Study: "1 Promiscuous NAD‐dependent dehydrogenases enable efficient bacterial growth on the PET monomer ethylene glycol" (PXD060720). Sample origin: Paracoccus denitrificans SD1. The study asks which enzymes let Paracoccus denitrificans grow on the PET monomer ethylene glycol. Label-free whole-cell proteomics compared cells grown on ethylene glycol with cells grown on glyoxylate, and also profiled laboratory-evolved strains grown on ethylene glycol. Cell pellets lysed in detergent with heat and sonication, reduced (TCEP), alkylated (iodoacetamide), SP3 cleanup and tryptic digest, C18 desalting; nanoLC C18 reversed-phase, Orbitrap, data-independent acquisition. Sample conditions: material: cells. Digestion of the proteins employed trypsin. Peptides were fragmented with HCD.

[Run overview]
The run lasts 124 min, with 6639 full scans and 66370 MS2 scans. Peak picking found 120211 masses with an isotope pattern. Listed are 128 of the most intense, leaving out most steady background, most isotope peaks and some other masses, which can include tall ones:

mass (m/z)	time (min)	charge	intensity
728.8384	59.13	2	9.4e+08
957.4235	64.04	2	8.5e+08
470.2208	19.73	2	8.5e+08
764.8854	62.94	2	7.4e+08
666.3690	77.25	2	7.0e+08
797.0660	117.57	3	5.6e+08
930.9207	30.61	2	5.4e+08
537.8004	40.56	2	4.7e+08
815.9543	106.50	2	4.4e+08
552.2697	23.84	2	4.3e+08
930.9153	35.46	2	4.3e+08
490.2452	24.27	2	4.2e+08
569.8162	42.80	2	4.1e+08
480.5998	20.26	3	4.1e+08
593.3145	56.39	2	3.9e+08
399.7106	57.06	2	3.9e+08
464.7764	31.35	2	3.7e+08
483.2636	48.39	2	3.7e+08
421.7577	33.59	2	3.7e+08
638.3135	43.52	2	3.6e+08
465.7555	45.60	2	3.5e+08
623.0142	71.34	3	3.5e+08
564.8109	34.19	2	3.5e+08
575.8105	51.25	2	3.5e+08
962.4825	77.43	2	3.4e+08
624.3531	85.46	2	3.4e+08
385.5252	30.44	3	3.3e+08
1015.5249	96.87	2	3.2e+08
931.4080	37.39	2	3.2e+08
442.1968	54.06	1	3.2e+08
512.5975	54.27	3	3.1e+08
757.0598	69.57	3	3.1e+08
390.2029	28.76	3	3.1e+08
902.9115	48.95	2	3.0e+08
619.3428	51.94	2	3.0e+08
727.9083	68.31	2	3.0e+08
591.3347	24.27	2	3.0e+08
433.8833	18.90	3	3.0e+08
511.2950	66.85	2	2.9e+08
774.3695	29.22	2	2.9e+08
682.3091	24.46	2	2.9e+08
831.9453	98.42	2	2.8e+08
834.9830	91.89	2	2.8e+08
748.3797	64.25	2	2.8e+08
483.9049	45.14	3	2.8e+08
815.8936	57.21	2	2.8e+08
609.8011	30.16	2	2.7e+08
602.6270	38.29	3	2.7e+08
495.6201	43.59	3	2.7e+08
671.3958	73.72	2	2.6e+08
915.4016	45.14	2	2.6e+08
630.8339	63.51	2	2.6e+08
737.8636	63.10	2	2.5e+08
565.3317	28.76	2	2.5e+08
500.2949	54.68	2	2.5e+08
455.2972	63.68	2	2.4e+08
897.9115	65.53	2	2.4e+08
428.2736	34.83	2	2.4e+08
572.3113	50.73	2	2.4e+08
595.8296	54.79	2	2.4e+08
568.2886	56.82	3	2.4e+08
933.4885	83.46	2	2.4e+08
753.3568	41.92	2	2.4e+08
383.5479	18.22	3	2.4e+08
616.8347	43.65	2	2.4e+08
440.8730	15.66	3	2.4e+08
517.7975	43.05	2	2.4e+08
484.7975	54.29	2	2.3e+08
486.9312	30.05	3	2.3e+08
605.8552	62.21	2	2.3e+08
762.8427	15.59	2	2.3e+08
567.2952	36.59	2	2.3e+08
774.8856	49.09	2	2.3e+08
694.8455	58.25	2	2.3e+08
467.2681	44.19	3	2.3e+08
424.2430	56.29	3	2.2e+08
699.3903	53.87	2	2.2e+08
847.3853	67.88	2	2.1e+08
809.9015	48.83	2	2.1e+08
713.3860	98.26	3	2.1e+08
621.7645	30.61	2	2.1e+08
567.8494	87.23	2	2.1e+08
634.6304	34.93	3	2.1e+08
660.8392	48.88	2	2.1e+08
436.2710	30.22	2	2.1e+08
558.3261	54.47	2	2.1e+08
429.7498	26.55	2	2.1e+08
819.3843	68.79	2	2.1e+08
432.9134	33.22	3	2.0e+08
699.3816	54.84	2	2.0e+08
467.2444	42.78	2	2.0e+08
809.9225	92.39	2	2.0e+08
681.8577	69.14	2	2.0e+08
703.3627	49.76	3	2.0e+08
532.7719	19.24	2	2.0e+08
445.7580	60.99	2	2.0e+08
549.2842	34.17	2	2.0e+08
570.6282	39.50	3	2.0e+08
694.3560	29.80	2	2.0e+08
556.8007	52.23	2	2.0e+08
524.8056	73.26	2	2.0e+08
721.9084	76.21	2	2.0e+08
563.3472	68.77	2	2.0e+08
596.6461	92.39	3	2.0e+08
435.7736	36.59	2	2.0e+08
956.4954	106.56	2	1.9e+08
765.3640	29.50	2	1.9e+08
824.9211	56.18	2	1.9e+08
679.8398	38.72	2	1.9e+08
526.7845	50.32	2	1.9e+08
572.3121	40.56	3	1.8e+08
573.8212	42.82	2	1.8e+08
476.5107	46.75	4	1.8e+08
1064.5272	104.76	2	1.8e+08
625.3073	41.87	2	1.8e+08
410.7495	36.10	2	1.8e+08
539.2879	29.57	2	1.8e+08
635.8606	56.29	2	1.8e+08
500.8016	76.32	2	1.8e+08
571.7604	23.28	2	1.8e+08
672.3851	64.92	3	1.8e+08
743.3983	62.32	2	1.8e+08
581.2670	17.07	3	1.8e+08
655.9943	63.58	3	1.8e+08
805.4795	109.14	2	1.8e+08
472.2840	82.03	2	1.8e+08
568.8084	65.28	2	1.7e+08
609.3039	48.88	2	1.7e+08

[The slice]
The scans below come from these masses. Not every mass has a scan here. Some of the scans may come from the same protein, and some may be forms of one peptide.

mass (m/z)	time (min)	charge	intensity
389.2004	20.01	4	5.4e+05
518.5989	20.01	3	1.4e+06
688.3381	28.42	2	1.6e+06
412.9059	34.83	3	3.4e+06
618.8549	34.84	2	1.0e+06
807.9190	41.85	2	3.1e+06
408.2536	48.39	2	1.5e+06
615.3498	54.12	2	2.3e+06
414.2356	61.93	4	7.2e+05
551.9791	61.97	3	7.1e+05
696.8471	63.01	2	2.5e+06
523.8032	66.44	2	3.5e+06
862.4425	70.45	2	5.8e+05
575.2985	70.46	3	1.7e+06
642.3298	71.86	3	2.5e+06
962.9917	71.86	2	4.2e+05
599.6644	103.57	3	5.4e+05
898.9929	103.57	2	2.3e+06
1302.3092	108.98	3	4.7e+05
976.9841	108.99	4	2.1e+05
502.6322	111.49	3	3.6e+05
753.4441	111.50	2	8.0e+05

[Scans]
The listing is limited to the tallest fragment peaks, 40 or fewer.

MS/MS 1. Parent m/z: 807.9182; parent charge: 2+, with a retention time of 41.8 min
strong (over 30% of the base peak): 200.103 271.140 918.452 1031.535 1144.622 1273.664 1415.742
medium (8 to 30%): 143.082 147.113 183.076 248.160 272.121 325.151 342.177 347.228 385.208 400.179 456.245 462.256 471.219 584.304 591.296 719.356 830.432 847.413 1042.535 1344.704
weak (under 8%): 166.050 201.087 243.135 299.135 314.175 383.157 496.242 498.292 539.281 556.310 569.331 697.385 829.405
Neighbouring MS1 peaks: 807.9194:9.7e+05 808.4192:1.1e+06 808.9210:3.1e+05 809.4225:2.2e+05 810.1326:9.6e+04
Assignment: AQAAEILAQQEDVTK - near certain
From: Capsule polysaccharide biosynthesis (Pden_3555, A1B7Y1)
Assigned peaks: y1 +K = 147.113 | y2 +T = 248.160 | y3 +V = 347.228 | y4 +D = 462.256 | y5 +E = 591.296 | y6 +Q = 719.356 | y7 +Q = 847.413 | y8 +A = 918.452 | y9 +L = 1031.535 | y10 +I = 1144.622 | y11 +E = 1273.664 | y12 +A = 1344.704 | y13 +A = 1415.742 | b2 +AQ = 200.103 | b3 +A = 271.140 | b4 +A = 342.177 | b5 +E = 471.219 | b6 +I = 584.304 | b7 +L = 697.385 | y7-H2O = 829.405 | b2-NH3 = 183.076 | b4-NH3 = 325.151 | a6 = 556.310 | int(AA) = 143.082 | int(AE) = 201.087 | int(EI) = 243.135 | int(AAEI) = 385.208

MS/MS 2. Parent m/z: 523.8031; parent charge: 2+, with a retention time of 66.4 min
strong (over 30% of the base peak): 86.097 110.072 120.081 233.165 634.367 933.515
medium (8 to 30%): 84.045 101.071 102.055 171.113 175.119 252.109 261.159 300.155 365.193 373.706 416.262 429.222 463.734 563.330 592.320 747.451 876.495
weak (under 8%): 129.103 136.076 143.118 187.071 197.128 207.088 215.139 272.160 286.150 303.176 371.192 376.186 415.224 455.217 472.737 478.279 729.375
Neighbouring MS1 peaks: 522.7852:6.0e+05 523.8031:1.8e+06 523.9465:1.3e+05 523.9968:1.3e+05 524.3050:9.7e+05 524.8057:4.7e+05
Assignment: IGELAFLQR - near certain
From: Capsule polysaccharide biosynthesis (Pden_3555, A1B7Y1)
Assigned peaks: y1 +R = 175.119 | y2 +Q = 303.176 | y3 +L = 416.262 | y4 +F = 563.330 | y5 +A = 634.367 | y6 +L = 747.451 | y7 +E = 876.495 | y8 +G = 933.515 | b2 +IG = 171.113 | b3 +E = 300.155 | y2-NH3 = 286.150 | a2 = 143.118 | a3 = 272.160 | int(GE) = 187.071 | int(FL-CO) = 233.165 | int(FL) = 261.159 | int(GELA) = 371.192 | imm(E-H2O) = 84.045 | imm(L/I) = 86.097 | imm(Q) = 101.071 | imm(E) = 102.055 | imm(F) = 120.081

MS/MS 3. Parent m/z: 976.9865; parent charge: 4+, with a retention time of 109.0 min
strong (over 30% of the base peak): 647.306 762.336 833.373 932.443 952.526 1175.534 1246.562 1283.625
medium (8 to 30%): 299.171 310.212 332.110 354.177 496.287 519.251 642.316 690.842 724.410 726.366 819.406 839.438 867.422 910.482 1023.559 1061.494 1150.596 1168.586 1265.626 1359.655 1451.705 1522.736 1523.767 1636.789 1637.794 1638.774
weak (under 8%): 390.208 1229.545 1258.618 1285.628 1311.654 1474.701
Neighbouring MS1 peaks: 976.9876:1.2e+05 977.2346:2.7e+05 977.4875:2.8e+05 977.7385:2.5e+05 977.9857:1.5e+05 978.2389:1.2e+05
Assignment: IVQHFVDLSEDPAANPVLWSAAANIANEVADQEQSR - near certain
From: Capsule polysaccharide biosynthesis (Pden_3555, A1B7Y1)
Assigned peaks: y3 +QSR = 390.208 | y4 +E = 519.251 | y5 +Q = 647.306 | y6 +D = 762.336 | y7 +A = 833.373 | y8 +V = 932.443 | y9 +E = 1061.494 | y10 +N = 1175.534 | y11 +A = 1246.562 | y12 +I = 1359.655 | y25^2 = 1311.654 | b6 = 724.410 | b7 +D = 839.438 | b8 +L = 952.526 | b10 +SE = 1168.586 | b11 +D = 1283.625 | b11^2 = 642.316 | b12^2 +P = 690.842 | b13 +A = 1451.705 | b13^2 = 726.366 | b14 +A = 1522.736 | b15 +N = 1636.789 | b16^2 +P = 867.422 | y11-NH3 = 1229.545 | b10-H2O = 1150.596 | b11-H2O = 1265.626 | int(ANI) = 299.171 | int(PVL) = 310.212 | int(SED) = 332.110 | int(PAAN) = 354.177 | int(PVLW) = 496.287 | b15 isotope = 1637.794

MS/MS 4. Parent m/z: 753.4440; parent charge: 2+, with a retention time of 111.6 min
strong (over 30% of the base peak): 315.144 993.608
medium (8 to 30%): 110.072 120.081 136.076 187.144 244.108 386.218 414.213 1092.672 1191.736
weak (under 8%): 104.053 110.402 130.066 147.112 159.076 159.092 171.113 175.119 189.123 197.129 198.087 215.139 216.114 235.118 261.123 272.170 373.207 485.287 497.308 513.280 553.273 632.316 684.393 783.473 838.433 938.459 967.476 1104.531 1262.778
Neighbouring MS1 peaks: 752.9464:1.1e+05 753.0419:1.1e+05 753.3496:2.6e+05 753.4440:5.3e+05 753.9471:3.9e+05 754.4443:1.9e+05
Assignment: GWAVVPLVEGLLPR - near certain
From: Capsule polysaccharide biosynthesis (Pden_3555, A1B7Y1)
Assigned peaks: y1 +R = 175.119 | y2 +P = 272.170 | y6 = 684.393 | y7 +V = 783.473 | y9 +PL = 993.608 | y9^2 = 497.308 | y10 +V = 1092.672 | y11 +V = 1191.736 | y12 +A = 1262.778 | b2 +GW = 244.108 | b3 +A = 315.144 | b4 +V = 414.213 | b5 +V = 513.280 | a2 = 216.114 | a4 = 386.218 | a5 = 485.287 | int(AV) = 171.113 | int(VP) = 197.129 | imm(W) = 159.092

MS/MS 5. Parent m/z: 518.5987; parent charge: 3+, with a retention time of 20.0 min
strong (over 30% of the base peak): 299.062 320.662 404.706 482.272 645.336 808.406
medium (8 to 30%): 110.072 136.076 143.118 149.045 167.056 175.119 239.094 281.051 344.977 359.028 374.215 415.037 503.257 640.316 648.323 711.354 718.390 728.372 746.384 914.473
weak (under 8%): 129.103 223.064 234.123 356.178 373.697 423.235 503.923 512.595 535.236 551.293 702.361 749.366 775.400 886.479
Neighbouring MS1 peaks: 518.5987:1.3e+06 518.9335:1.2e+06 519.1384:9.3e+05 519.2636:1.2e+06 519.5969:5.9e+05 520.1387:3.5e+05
Assignment: RLPDYTPAHEQAR - near certain
From: Capsule polysaccharide biosynthesis (Pden_3555, A1B7Y1)
Assigned peaks: y1 +R = 175.119 | y3 +QA = 374.215 | y4 +E = 503.257 | y5 +H = 640.316 | y5^2 = 320.662 | y6 +A = 711.354 | y6^2 = 356.178 | y7 +P = 808.406 | y7^2 = 404.706 | b4 = 482.272 | b5 +Y = 645.336 | b6 +T = 746.384 | b6^2 = 373.697 | b8 +PA = 914.473 | b6-H2O = 728.372 | a6 = 718.390 | a8 = 886.479 | precursor-H2O^3 = 512.595 | imm(H) = 110.072 | imm(Y) = 136.076
Likely interfering peptide: HTIAQANATLDESGK (3+, m/z 519.26): b4 = 423.235 | y5 = 535.236 | b5 = 551.293 | y6 = 648.323 | y7 = 749.366

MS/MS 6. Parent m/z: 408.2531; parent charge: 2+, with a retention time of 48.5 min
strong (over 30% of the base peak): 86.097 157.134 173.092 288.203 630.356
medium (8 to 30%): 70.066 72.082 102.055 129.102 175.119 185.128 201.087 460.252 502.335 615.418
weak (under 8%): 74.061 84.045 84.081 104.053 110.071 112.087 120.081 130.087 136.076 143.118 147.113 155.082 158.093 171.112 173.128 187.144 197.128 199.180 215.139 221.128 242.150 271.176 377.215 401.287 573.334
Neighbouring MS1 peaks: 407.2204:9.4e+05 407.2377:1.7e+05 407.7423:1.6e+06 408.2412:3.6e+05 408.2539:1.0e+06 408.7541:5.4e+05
Assignment: AELTLLR - near certain
From: Capsule polysaccharide biosynthesis (Pden_3555, A1B7Y1)
Assigned peaks: y1 +R = 175.119 | y2 +L = 288.203 | y3 +L = 401.287 | y4 +T = 502.335 | y5 +L = 615.418 | b2 +AE = 201.087 | y1-NH3 = 158.093 | y2-NH3 = 271.176 | a2 = 173.092 | int(LT-CO) = 187.144 | int(LT-H2O) = 197.128 | int(LT) = 215.139 | imm(T) = 74.061 | imm(E-H2O) = 84.045 | imm(L/I) = 86.097 | imm(E) = 102.055 | imm(R-NH3) = 112.087

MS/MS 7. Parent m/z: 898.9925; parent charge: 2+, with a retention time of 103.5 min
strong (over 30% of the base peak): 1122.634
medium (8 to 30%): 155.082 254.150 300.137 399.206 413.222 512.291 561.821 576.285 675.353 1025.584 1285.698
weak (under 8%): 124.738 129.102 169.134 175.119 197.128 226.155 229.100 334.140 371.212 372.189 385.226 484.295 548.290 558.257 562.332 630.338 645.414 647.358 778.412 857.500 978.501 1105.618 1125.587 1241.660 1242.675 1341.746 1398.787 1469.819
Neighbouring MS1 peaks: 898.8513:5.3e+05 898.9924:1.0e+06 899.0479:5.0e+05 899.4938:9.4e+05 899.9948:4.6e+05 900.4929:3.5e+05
Assignment: VPMALYPPAPDLLLMR - near certain
From: Capsule polysaccharide biosynthesis (Pden_3555, A1B7Y1)
Assigned peaks: y1 +R = 175.119 | y5 = 645.414 | y7 +PD = 857.500 | y9 +PA = 1025.584 | y10 +P = 1122.634 | y10^2 = 561.821 | y11 +Y = 1285.698 | y12 +L = 1398.787 | y13 +A = 1469.819 | b2 +VP = 197.128 | b4 +MA = 399.206 | b5 +L = 512.291 | b6 +Y = 675.353 | y10-NH3 = 1105.618 | a2 = 169.134 | a4 = 371.212 | a5 = 484.295 | a6 = 647.358 | int(PM) = 229.100 | int(PMA) = 300.137 | int(PMAL) = 413.222 | int(PMALY) = 576.285

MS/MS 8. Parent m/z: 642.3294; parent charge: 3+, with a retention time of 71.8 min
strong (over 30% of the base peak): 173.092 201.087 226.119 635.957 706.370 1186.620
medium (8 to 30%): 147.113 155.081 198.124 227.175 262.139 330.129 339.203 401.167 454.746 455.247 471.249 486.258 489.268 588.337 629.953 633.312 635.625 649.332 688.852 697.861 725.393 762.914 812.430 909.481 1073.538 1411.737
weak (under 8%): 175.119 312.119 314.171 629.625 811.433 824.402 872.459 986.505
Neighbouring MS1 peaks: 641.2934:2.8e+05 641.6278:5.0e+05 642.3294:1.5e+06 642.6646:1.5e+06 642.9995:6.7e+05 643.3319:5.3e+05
Assignment: AEEALPQLSNFHVNLDK - near certain
From: Capsule polysaccharide biosynthesis (Pden_3555, A1B7Y1)
Assigned peaks: y1 +K = 147.113 | y2 +D = 262.139 | y4 +NL = 489.268 | y5 +V = 588.337 | y6 +H = 725.393 | y7 +F = 872.459 | y8 +N = 986.505 | y9 +S = 1073.538 | y10 +L = 1186.620 | y12 +PQ = 1411.737 | y12^2 = 706.370 | y13^2 +L = 762.914 | b2 +AE = 201.087 | b3 +E = 330.129 | b4 +A = 401.167 | y11-NH3^2 = 649.332 | y12-NH3^2 = 697.861 | b3-H2O = 312.119 | a2 = 173.092 | int(PQ-CO) = 198.124 | int(PQ) = 226.119 | int(EAL) = 314.171 | int(LPQ) = 339.203

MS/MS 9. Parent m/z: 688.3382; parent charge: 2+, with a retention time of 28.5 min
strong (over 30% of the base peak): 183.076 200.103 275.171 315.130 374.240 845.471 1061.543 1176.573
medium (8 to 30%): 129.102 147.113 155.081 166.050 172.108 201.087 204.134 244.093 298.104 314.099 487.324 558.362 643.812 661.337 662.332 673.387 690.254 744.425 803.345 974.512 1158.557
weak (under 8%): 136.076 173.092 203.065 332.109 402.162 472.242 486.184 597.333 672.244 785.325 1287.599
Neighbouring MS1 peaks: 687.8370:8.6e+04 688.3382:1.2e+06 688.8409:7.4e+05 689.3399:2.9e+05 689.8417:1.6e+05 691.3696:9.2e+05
Assignment: AQDSETADALVAGK - near certain
From: Capsule polysaccharide biosynthesis (Pden_3555, A1B7Y1)
Assigned peaks: y1 +K = 147.113 | y2 +G = 204.134 | y3 +A = 275.171 | y4 +V = 374.240 | y5 +L = 487.324 | y6 +A = 558.362 | y7 +D = 673.387 | y8 +A = 744.425 | y9 +T = 845.471 | y10 +E = 974.512 | y11 +S = 1061.543 | y12 +D = 1176.573 | b2 +AQ = 200.103 | b3 +D = 315.130 | b4 +S = 402.162 | y1-H2O = 129.102 | y12-H2O = 1158.557 | y13-NH3 = 1287.599 | y13-H2O^2 = 643.812 | b2-NH3 = 183.076 | b3-NH3 = 298.104 | a2 = 172.108 | int(TA-H2O) = 155.081 | int(TA) = 173.092 | int(DS) = 203.065 | int(QD) = 244.093 | int(DSE-H2O) = 314.099 | int(DSE) = 332.109

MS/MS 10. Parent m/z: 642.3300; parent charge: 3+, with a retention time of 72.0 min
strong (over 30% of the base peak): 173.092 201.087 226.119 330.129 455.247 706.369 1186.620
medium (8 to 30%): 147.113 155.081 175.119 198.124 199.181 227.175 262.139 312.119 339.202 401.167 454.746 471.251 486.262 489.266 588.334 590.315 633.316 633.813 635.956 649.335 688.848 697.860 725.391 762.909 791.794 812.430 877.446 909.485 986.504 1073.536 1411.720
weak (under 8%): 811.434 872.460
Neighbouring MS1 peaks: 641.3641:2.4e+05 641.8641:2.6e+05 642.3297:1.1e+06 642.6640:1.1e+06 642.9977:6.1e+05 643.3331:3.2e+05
Same precursor as scan 8 and at about the same time. The peaks in common include scan 8's y6, y7, y8, y9, y10, y12, y12^2 and y13^2.
Assignment: AEEALPQLSNFHVNLDK - near certain
From: Capsule polysaccharide biosynthesis (Pden_3555, A1B7Y1)
Assigned peaks: y1 +K = 147.113 | y2 +D = 262.139 | y4 +NL = 489.266 | y5 +V = 588.334 | y6 +H = 725.391 | y7 +F = 872.460 | y8 +N = 986.504 | y9 +S = 1073.536 | y10 +L = 1186.620 | y12 +PQ = 1411.720 | y12^2 = 706.369 | y13^2 +L = 762.909 | b2 +AE = 201.087 | b3 +E = 330.129 | b4 +A = 401.167 | y4-H2O = 471.251 | y11-NH3^2 = 649.335 | y12-NH3^2 = 697.860 | b3-H2O = 312.119 | a2 = 173.092 | int(PQ-CO) = 198.124 | int(PQ) = 226.119 | int(LPQ) = 339.202

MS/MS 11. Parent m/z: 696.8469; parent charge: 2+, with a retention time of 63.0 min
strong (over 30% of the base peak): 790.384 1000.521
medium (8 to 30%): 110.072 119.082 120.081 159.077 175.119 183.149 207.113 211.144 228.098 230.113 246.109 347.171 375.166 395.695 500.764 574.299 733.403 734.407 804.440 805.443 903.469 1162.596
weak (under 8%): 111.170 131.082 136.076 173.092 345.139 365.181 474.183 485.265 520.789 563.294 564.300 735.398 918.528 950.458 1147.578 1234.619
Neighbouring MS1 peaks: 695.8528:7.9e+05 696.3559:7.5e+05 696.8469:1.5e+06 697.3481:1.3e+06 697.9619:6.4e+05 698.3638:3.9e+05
Assignment: SASFPLPQNFER - near certain
From: Capsule polysaccharide biosynthesis (Pden_3555, A1B7Y1)
Assigned peaks: y1 +R = 175.119 | y6 = 790.384 | y6^2 = 395.695 | y7 +L = 903.469 | y8 +P = 1000.521 | y8^2 = 500.764 | y9^2 +F = 574.299 | y10 +S = 1234.619 | b2 +SA = 159.077 | b3 +S = 246.109 | b3-H2O = 228.098 | b4-H2O = 375.166 | a2 = 131.082 | int(PL-CO) = 183.149 | int(PL) = 211.144 | imm(F) = 120.081

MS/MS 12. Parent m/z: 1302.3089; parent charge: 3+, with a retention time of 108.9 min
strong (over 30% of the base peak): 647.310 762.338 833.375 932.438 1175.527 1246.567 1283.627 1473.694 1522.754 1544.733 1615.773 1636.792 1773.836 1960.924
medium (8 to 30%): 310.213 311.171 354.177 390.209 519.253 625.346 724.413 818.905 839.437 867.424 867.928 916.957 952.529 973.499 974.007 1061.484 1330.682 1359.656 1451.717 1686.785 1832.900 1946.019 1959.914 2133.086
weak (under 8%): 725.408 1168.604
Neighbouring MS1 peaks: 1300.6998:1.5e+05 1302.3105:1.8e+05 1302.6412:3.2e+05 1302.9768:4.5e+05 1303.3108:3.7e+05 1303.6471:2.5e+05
The same neutral mass as scan 3, at another charge and at about the same time. Shared peaks include that scan's y5, y6, y7, y8, y9, y10, y11 and y12.
Assignment: IVQHFVDLSEDPAANPVLWSAAANIANEVADQEQSR - near certain
From: Capsule polysaccharide biosynthesis (Pden_3555, A1B7Y1)
Assigned peaks: y3 +QSR = 390.209 | y4 +E = 519.253 | y5 +Q = 647.310 | y6 +D = 762.338 | y7 +A = 833.375 | y8 +V = 932.438 | y9 +E = 1061.484 | y10 +N = 1175.527 | y11 +A = 1246.567 | y12 +I = 1359.656 | y13 +N = 1473.694 | y14 +A = 1544.733 | y15 +A = 1615.773 | y16 +A = 1686.785 | y17 +S = 1773.836 | y18 +W = 1959.914 | b5 = 625.346 | b6 +V = 724.413 | b7 +D = 839.437 | b8 +L = 952.529 | b10 +SE = 1168.604 | b11 +D = 1283.627 | b13 +PA = 1451.717 | b14 +A = 1522.754 | b15 +N = 1636.792 | b15^2 = 818.905 | b16^2 +P = 867.424 | b17 +V = 1832.900 | b17^2 = 916.957 | b18 +L = 1946.019 | b18^2 = 973.499 | int(PVL) = 310.213 | int(NPV) = 311.171 | int(PAAN) = 354.177 | b16^2 isotope = 867.928 | b18^2 isotope = 974.007 | y18 isotope = 1960.924

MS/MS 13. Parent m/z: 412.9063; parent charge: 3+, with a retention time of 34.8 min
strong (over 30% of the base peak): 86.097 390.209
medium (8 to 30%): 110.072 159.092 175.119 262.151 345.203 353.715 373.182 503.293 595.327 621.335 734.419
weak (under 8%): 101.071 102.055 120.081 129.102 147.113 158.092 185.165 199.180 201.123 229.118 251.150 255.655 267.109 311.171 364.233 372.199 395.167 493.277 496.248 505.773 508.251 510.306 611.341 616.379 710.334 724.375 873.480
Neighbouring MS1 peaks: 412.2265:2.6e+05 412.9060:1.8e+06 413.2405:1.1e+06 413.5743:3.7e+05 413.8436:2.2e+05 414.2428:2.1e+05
Assignment: LLHEQLLQSR - near certain
From: Capsule polysaccharide biosynthesis (Pden_3555, A1B7Y1)
Assigned peaks: y1 +R = 175.119 | y2 +S = 262.151 | y3 +Q = 390.209 | y4 +L = 503.293 | y5 +L = 616.379 | y7 +EQ = 873.480 | y8^2 +H = 505.773 | b3 +LLH = 364.233 | b4 +E = 493.277 | b5 +Q = 621.335 | b5^2 = 311.171 | b6 +L = 734.419 | y1-NH3 = 158.092 | y3-H2O = 372.199 | y3-NH3 = 373.182 | a2 = 199.180 | int(LH) = 251.150 | int(HE) = 267.109 | int(HEQ) = 395.167 | int(LHEQ) = 508.251 | imm(L/I) = 86.097 | imm(Q) = 101.071 | imm(E) = 102.055 | imm(H) = 110.072

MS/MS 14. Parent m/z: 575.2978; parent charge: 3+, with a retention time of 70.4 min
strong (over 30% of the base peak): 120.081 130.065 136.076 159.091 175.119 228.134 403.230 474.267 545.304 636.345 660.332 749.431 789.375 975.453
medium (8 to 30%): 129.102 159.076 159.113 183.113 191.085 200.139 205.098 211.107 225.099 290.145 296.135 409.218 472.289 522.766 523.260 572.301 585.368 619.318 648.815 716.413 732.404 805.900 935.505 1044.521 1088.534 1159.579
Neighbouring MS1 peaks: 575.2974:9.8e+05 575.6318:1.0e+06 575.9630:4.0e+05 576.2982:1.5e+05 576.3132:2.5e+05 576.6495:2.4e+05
Assignment: INLSHALWEDAAIDR - near certain
From: Capsule polysaccharide biosynthesis (Pden_3555, A1B7Y1)
Assigned peaks: y1 +R = 175.119 | y2 +D = 290.145 | y3 +I = 403.230 | y4 +A = 474.267 | y5 +A = 545.304 | y6 +D = 660.332 | y7 +E = 789.375 | y8 +W = 975.453 | y9 +L = 1088.534 | y10 +A = 1159.579 | y11^2 +H = 648.815 | y14^2 +NLS = 805.900 | b2 +IN = 228.134 | b6 = 636.345 | b7 +L = 749.431 | b8 +W = 935.505 | b2-NH3 = 211.107 | b6-NH3 = 619.318 | b7-NH3 = 732.404 | a2 = 200.139 | int(SH) = 225.099 | int(SHA) = 296.135 | int(LSHA) = 409.218 | imm(W) = 159.091

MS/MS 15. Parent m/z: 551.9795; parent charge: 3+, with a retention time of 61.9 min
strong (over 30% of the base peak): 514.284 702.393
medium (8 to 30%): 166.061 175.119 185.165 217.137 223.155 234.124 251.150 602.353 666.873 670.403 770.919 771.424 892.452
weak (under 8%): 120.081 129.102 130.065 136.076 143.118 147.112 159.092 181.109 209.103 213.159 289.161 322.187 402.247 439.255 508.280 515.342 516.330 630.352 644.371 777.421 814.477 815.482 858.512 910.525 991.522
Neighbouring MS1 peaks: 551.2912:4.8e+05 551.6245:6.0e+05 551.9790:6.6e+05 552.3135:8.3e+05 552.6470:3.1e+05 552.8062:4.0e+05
Assignment: IHAEYLTRPWLVR - near certain
From: Capsule polysaccharide biosynthesis (Pden_3555, A1B7Y1)
Assigned peaks: y1 +R = 175.119 | y5 = 670.403 | y9^2 = 602.353 | y10^2 +E = 666.873 | y11^2 +A = 702.393 | y12^2 +H = 770.919 | y12^3 = 514.284 | b2 +IH = 251.150 | b3 +A = 322.187 | y7-NH3 = 910.525 | a2 = 223.155 | int(HA-CO) = 181.109 | int(LV-CO) = 185.165 | int(HA) = 209.103 | int(LV) = 213.159 | imm(Y) = 136.076 | imm(W) = 159.092 | y12^2 isotope = 771.424

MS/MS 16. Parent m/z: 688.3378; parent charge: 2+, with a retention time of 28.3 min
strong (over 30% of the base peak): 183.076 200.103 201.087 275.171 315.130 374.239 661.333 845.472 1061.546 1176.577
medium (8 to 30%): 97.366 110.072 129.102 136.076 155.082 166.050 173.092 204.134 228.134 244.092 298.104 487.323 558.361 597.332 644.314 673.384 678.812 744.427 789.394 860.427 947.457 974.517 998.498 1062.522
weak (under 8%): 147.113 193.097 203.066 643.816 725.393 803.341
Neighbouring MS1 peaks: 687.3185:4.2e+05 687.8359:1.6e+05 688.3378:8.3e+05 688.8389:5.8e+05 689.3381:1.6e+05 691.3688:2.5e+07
Same precursor as scan 9 and at about the same time. The peaks in common include scan 9's y5, y6, y7, y8, y9, y10, y11 and y12.
Assignment: AQDSETADALVAGK - near certain
From: Capsule polysaccharide biosynthesis (Pden_3555, A1B7Y1)
Assigned peaks: y1 +K = 147.113 | y2 +G = 204.134 | y3 +A = 275.171 | y4 +V = 374.239 | y5 +L = 487.323 | y6 +A = 558.361 | y7 +D = 673.384 | y8 +A = 744.427 | y9 +T = 845.472 | y10 +E = 974.517 | y11 +S = 1061.546 | y12 +D = 1176.577 | b2 +AQ = 200.103 | b3 +D = 315.130 | y1-H2O = 129.102 | y13-H2O^2 = 643.816 | b2-NH3 = 183.076 | b3-NH3 = 298.104 | int(TA-H2O) = 155.082 | int(TA) = 173.092 | int(DS) = 203.066 | int(VAG) = 228.134 | int(QD) = 244.092
Likely interfering peptide: EALNSAQPELM[Oxidation]R (2+, m/z 687.84): b2 = 201.087 | y5 = 661.333 | y6 = 789.394 | y7 = 860.427 | y8 = 947.457

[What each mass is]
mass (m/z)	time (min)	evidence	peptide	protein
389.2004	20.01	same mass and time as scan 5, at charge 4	RLPDYTPAHEQAR	Capsule polysaccharide biosynthesis (A1B7Y1)
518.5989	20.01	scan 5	RLPDYTPAHEQAR	Capsule polysaccharide biosynthesis (A1B7Y1)
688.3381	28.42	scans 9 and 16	AQDSETADALVAGK	Capsule polysaccharide biosynthesis (A1B7Y1)
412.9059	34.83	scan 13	LLHEQLLQSR	Capsule polysaccharide biosynthesis (A1B7Y1)
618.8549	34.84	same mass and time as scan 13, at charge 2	LLHEQLLQSR	Capsule polysaccharide biosynthesis (A1B7Y1)
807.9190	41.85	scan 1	AQAAEILAQQEDVTK	Capsule polysaccharide biosynthesis (A1B7Y1)
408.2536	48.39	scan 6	AELTLLR	Capsule polysaccharide biosynthesis (A1B7Y1)
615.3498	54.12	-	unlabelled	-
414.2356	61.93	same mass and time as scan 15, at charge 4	IHAEYLTRPWLVR	Capsule polysaccharide biosynthesis (A1B7Y1)
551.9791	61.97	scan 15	IHAEYLTRPWLVR	Capsule polysaccharide biosynthesis (A1B7Y1)
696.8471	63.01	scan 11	SASFPLPQNFER	Capsule polysaccharide biosynthesis (A1B7Y1)
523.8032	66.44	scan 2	IGELAFLQR	Capsule polysaccharide biosynthesis (A1B7Y1)
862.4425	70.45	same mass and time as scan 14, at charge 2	INLSHALWEDAAIDR	Capsule polysaccharide biosynthesis (A1B7Y1)
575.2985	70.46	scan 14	INLSHALWEDAAIDR	Capsule polysaccharide biosynthesis (A1B7Y1)
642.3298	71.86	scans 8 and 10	AEEALPQLSNFHVNLDK	Capsule polysaccharide biosynthesis (A1B7Y1)
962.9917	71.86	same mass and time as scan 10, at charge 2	AEEALPQLSNFHVNLDK	Capsule polysaccharide biosynthesis (A1B7Y1)
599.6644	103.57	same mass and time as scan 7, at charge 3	VPMALYPPAPDLLLMR	Capsule polysaccharide biosynthesis (A1B7Y1)
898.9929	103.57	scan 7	VPMALYPPAPDLLLMR	Capsule polysaccharide biosynthesis (A1B7Y1)
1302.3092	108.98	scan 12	IVQHFVDLSEDPAANPVLWSAAANIANEVADQEQSR	Capsule polysaccharide biosynthesis (A1B7Y1)
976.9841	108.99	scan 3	IVQHFVDLSEDPAANPVLWSAAANIANEVADQEQSR	Capsule polysaccharide biosynthesis (A1B7Y1)
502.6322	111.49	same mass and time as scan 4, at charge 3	GWAVVPLVEGLLPR	Capsule polysaccharide biosynthesis (A1B7Y1)
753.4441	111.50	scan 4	GWAVVPLVEGLLPR	Capsule polysaccharide biosynthesis (A1B7Y1)

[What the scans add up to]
- Scans 1, 2, 3, 4, 5, 6, 7, 8, 9, 10, 11, 12, 13, 14, 15 and 16: 13 peptides of Capsule polysaccharide biosynthesis (Pden_3555, A1B7Y1). These scans cover residues 48-63, 186-192, 224-247, 283-295, 345-380, 453-465, 476-484, 527-540, 565-581, 589-603, 712-723 and 730-744 of its 1005 residues.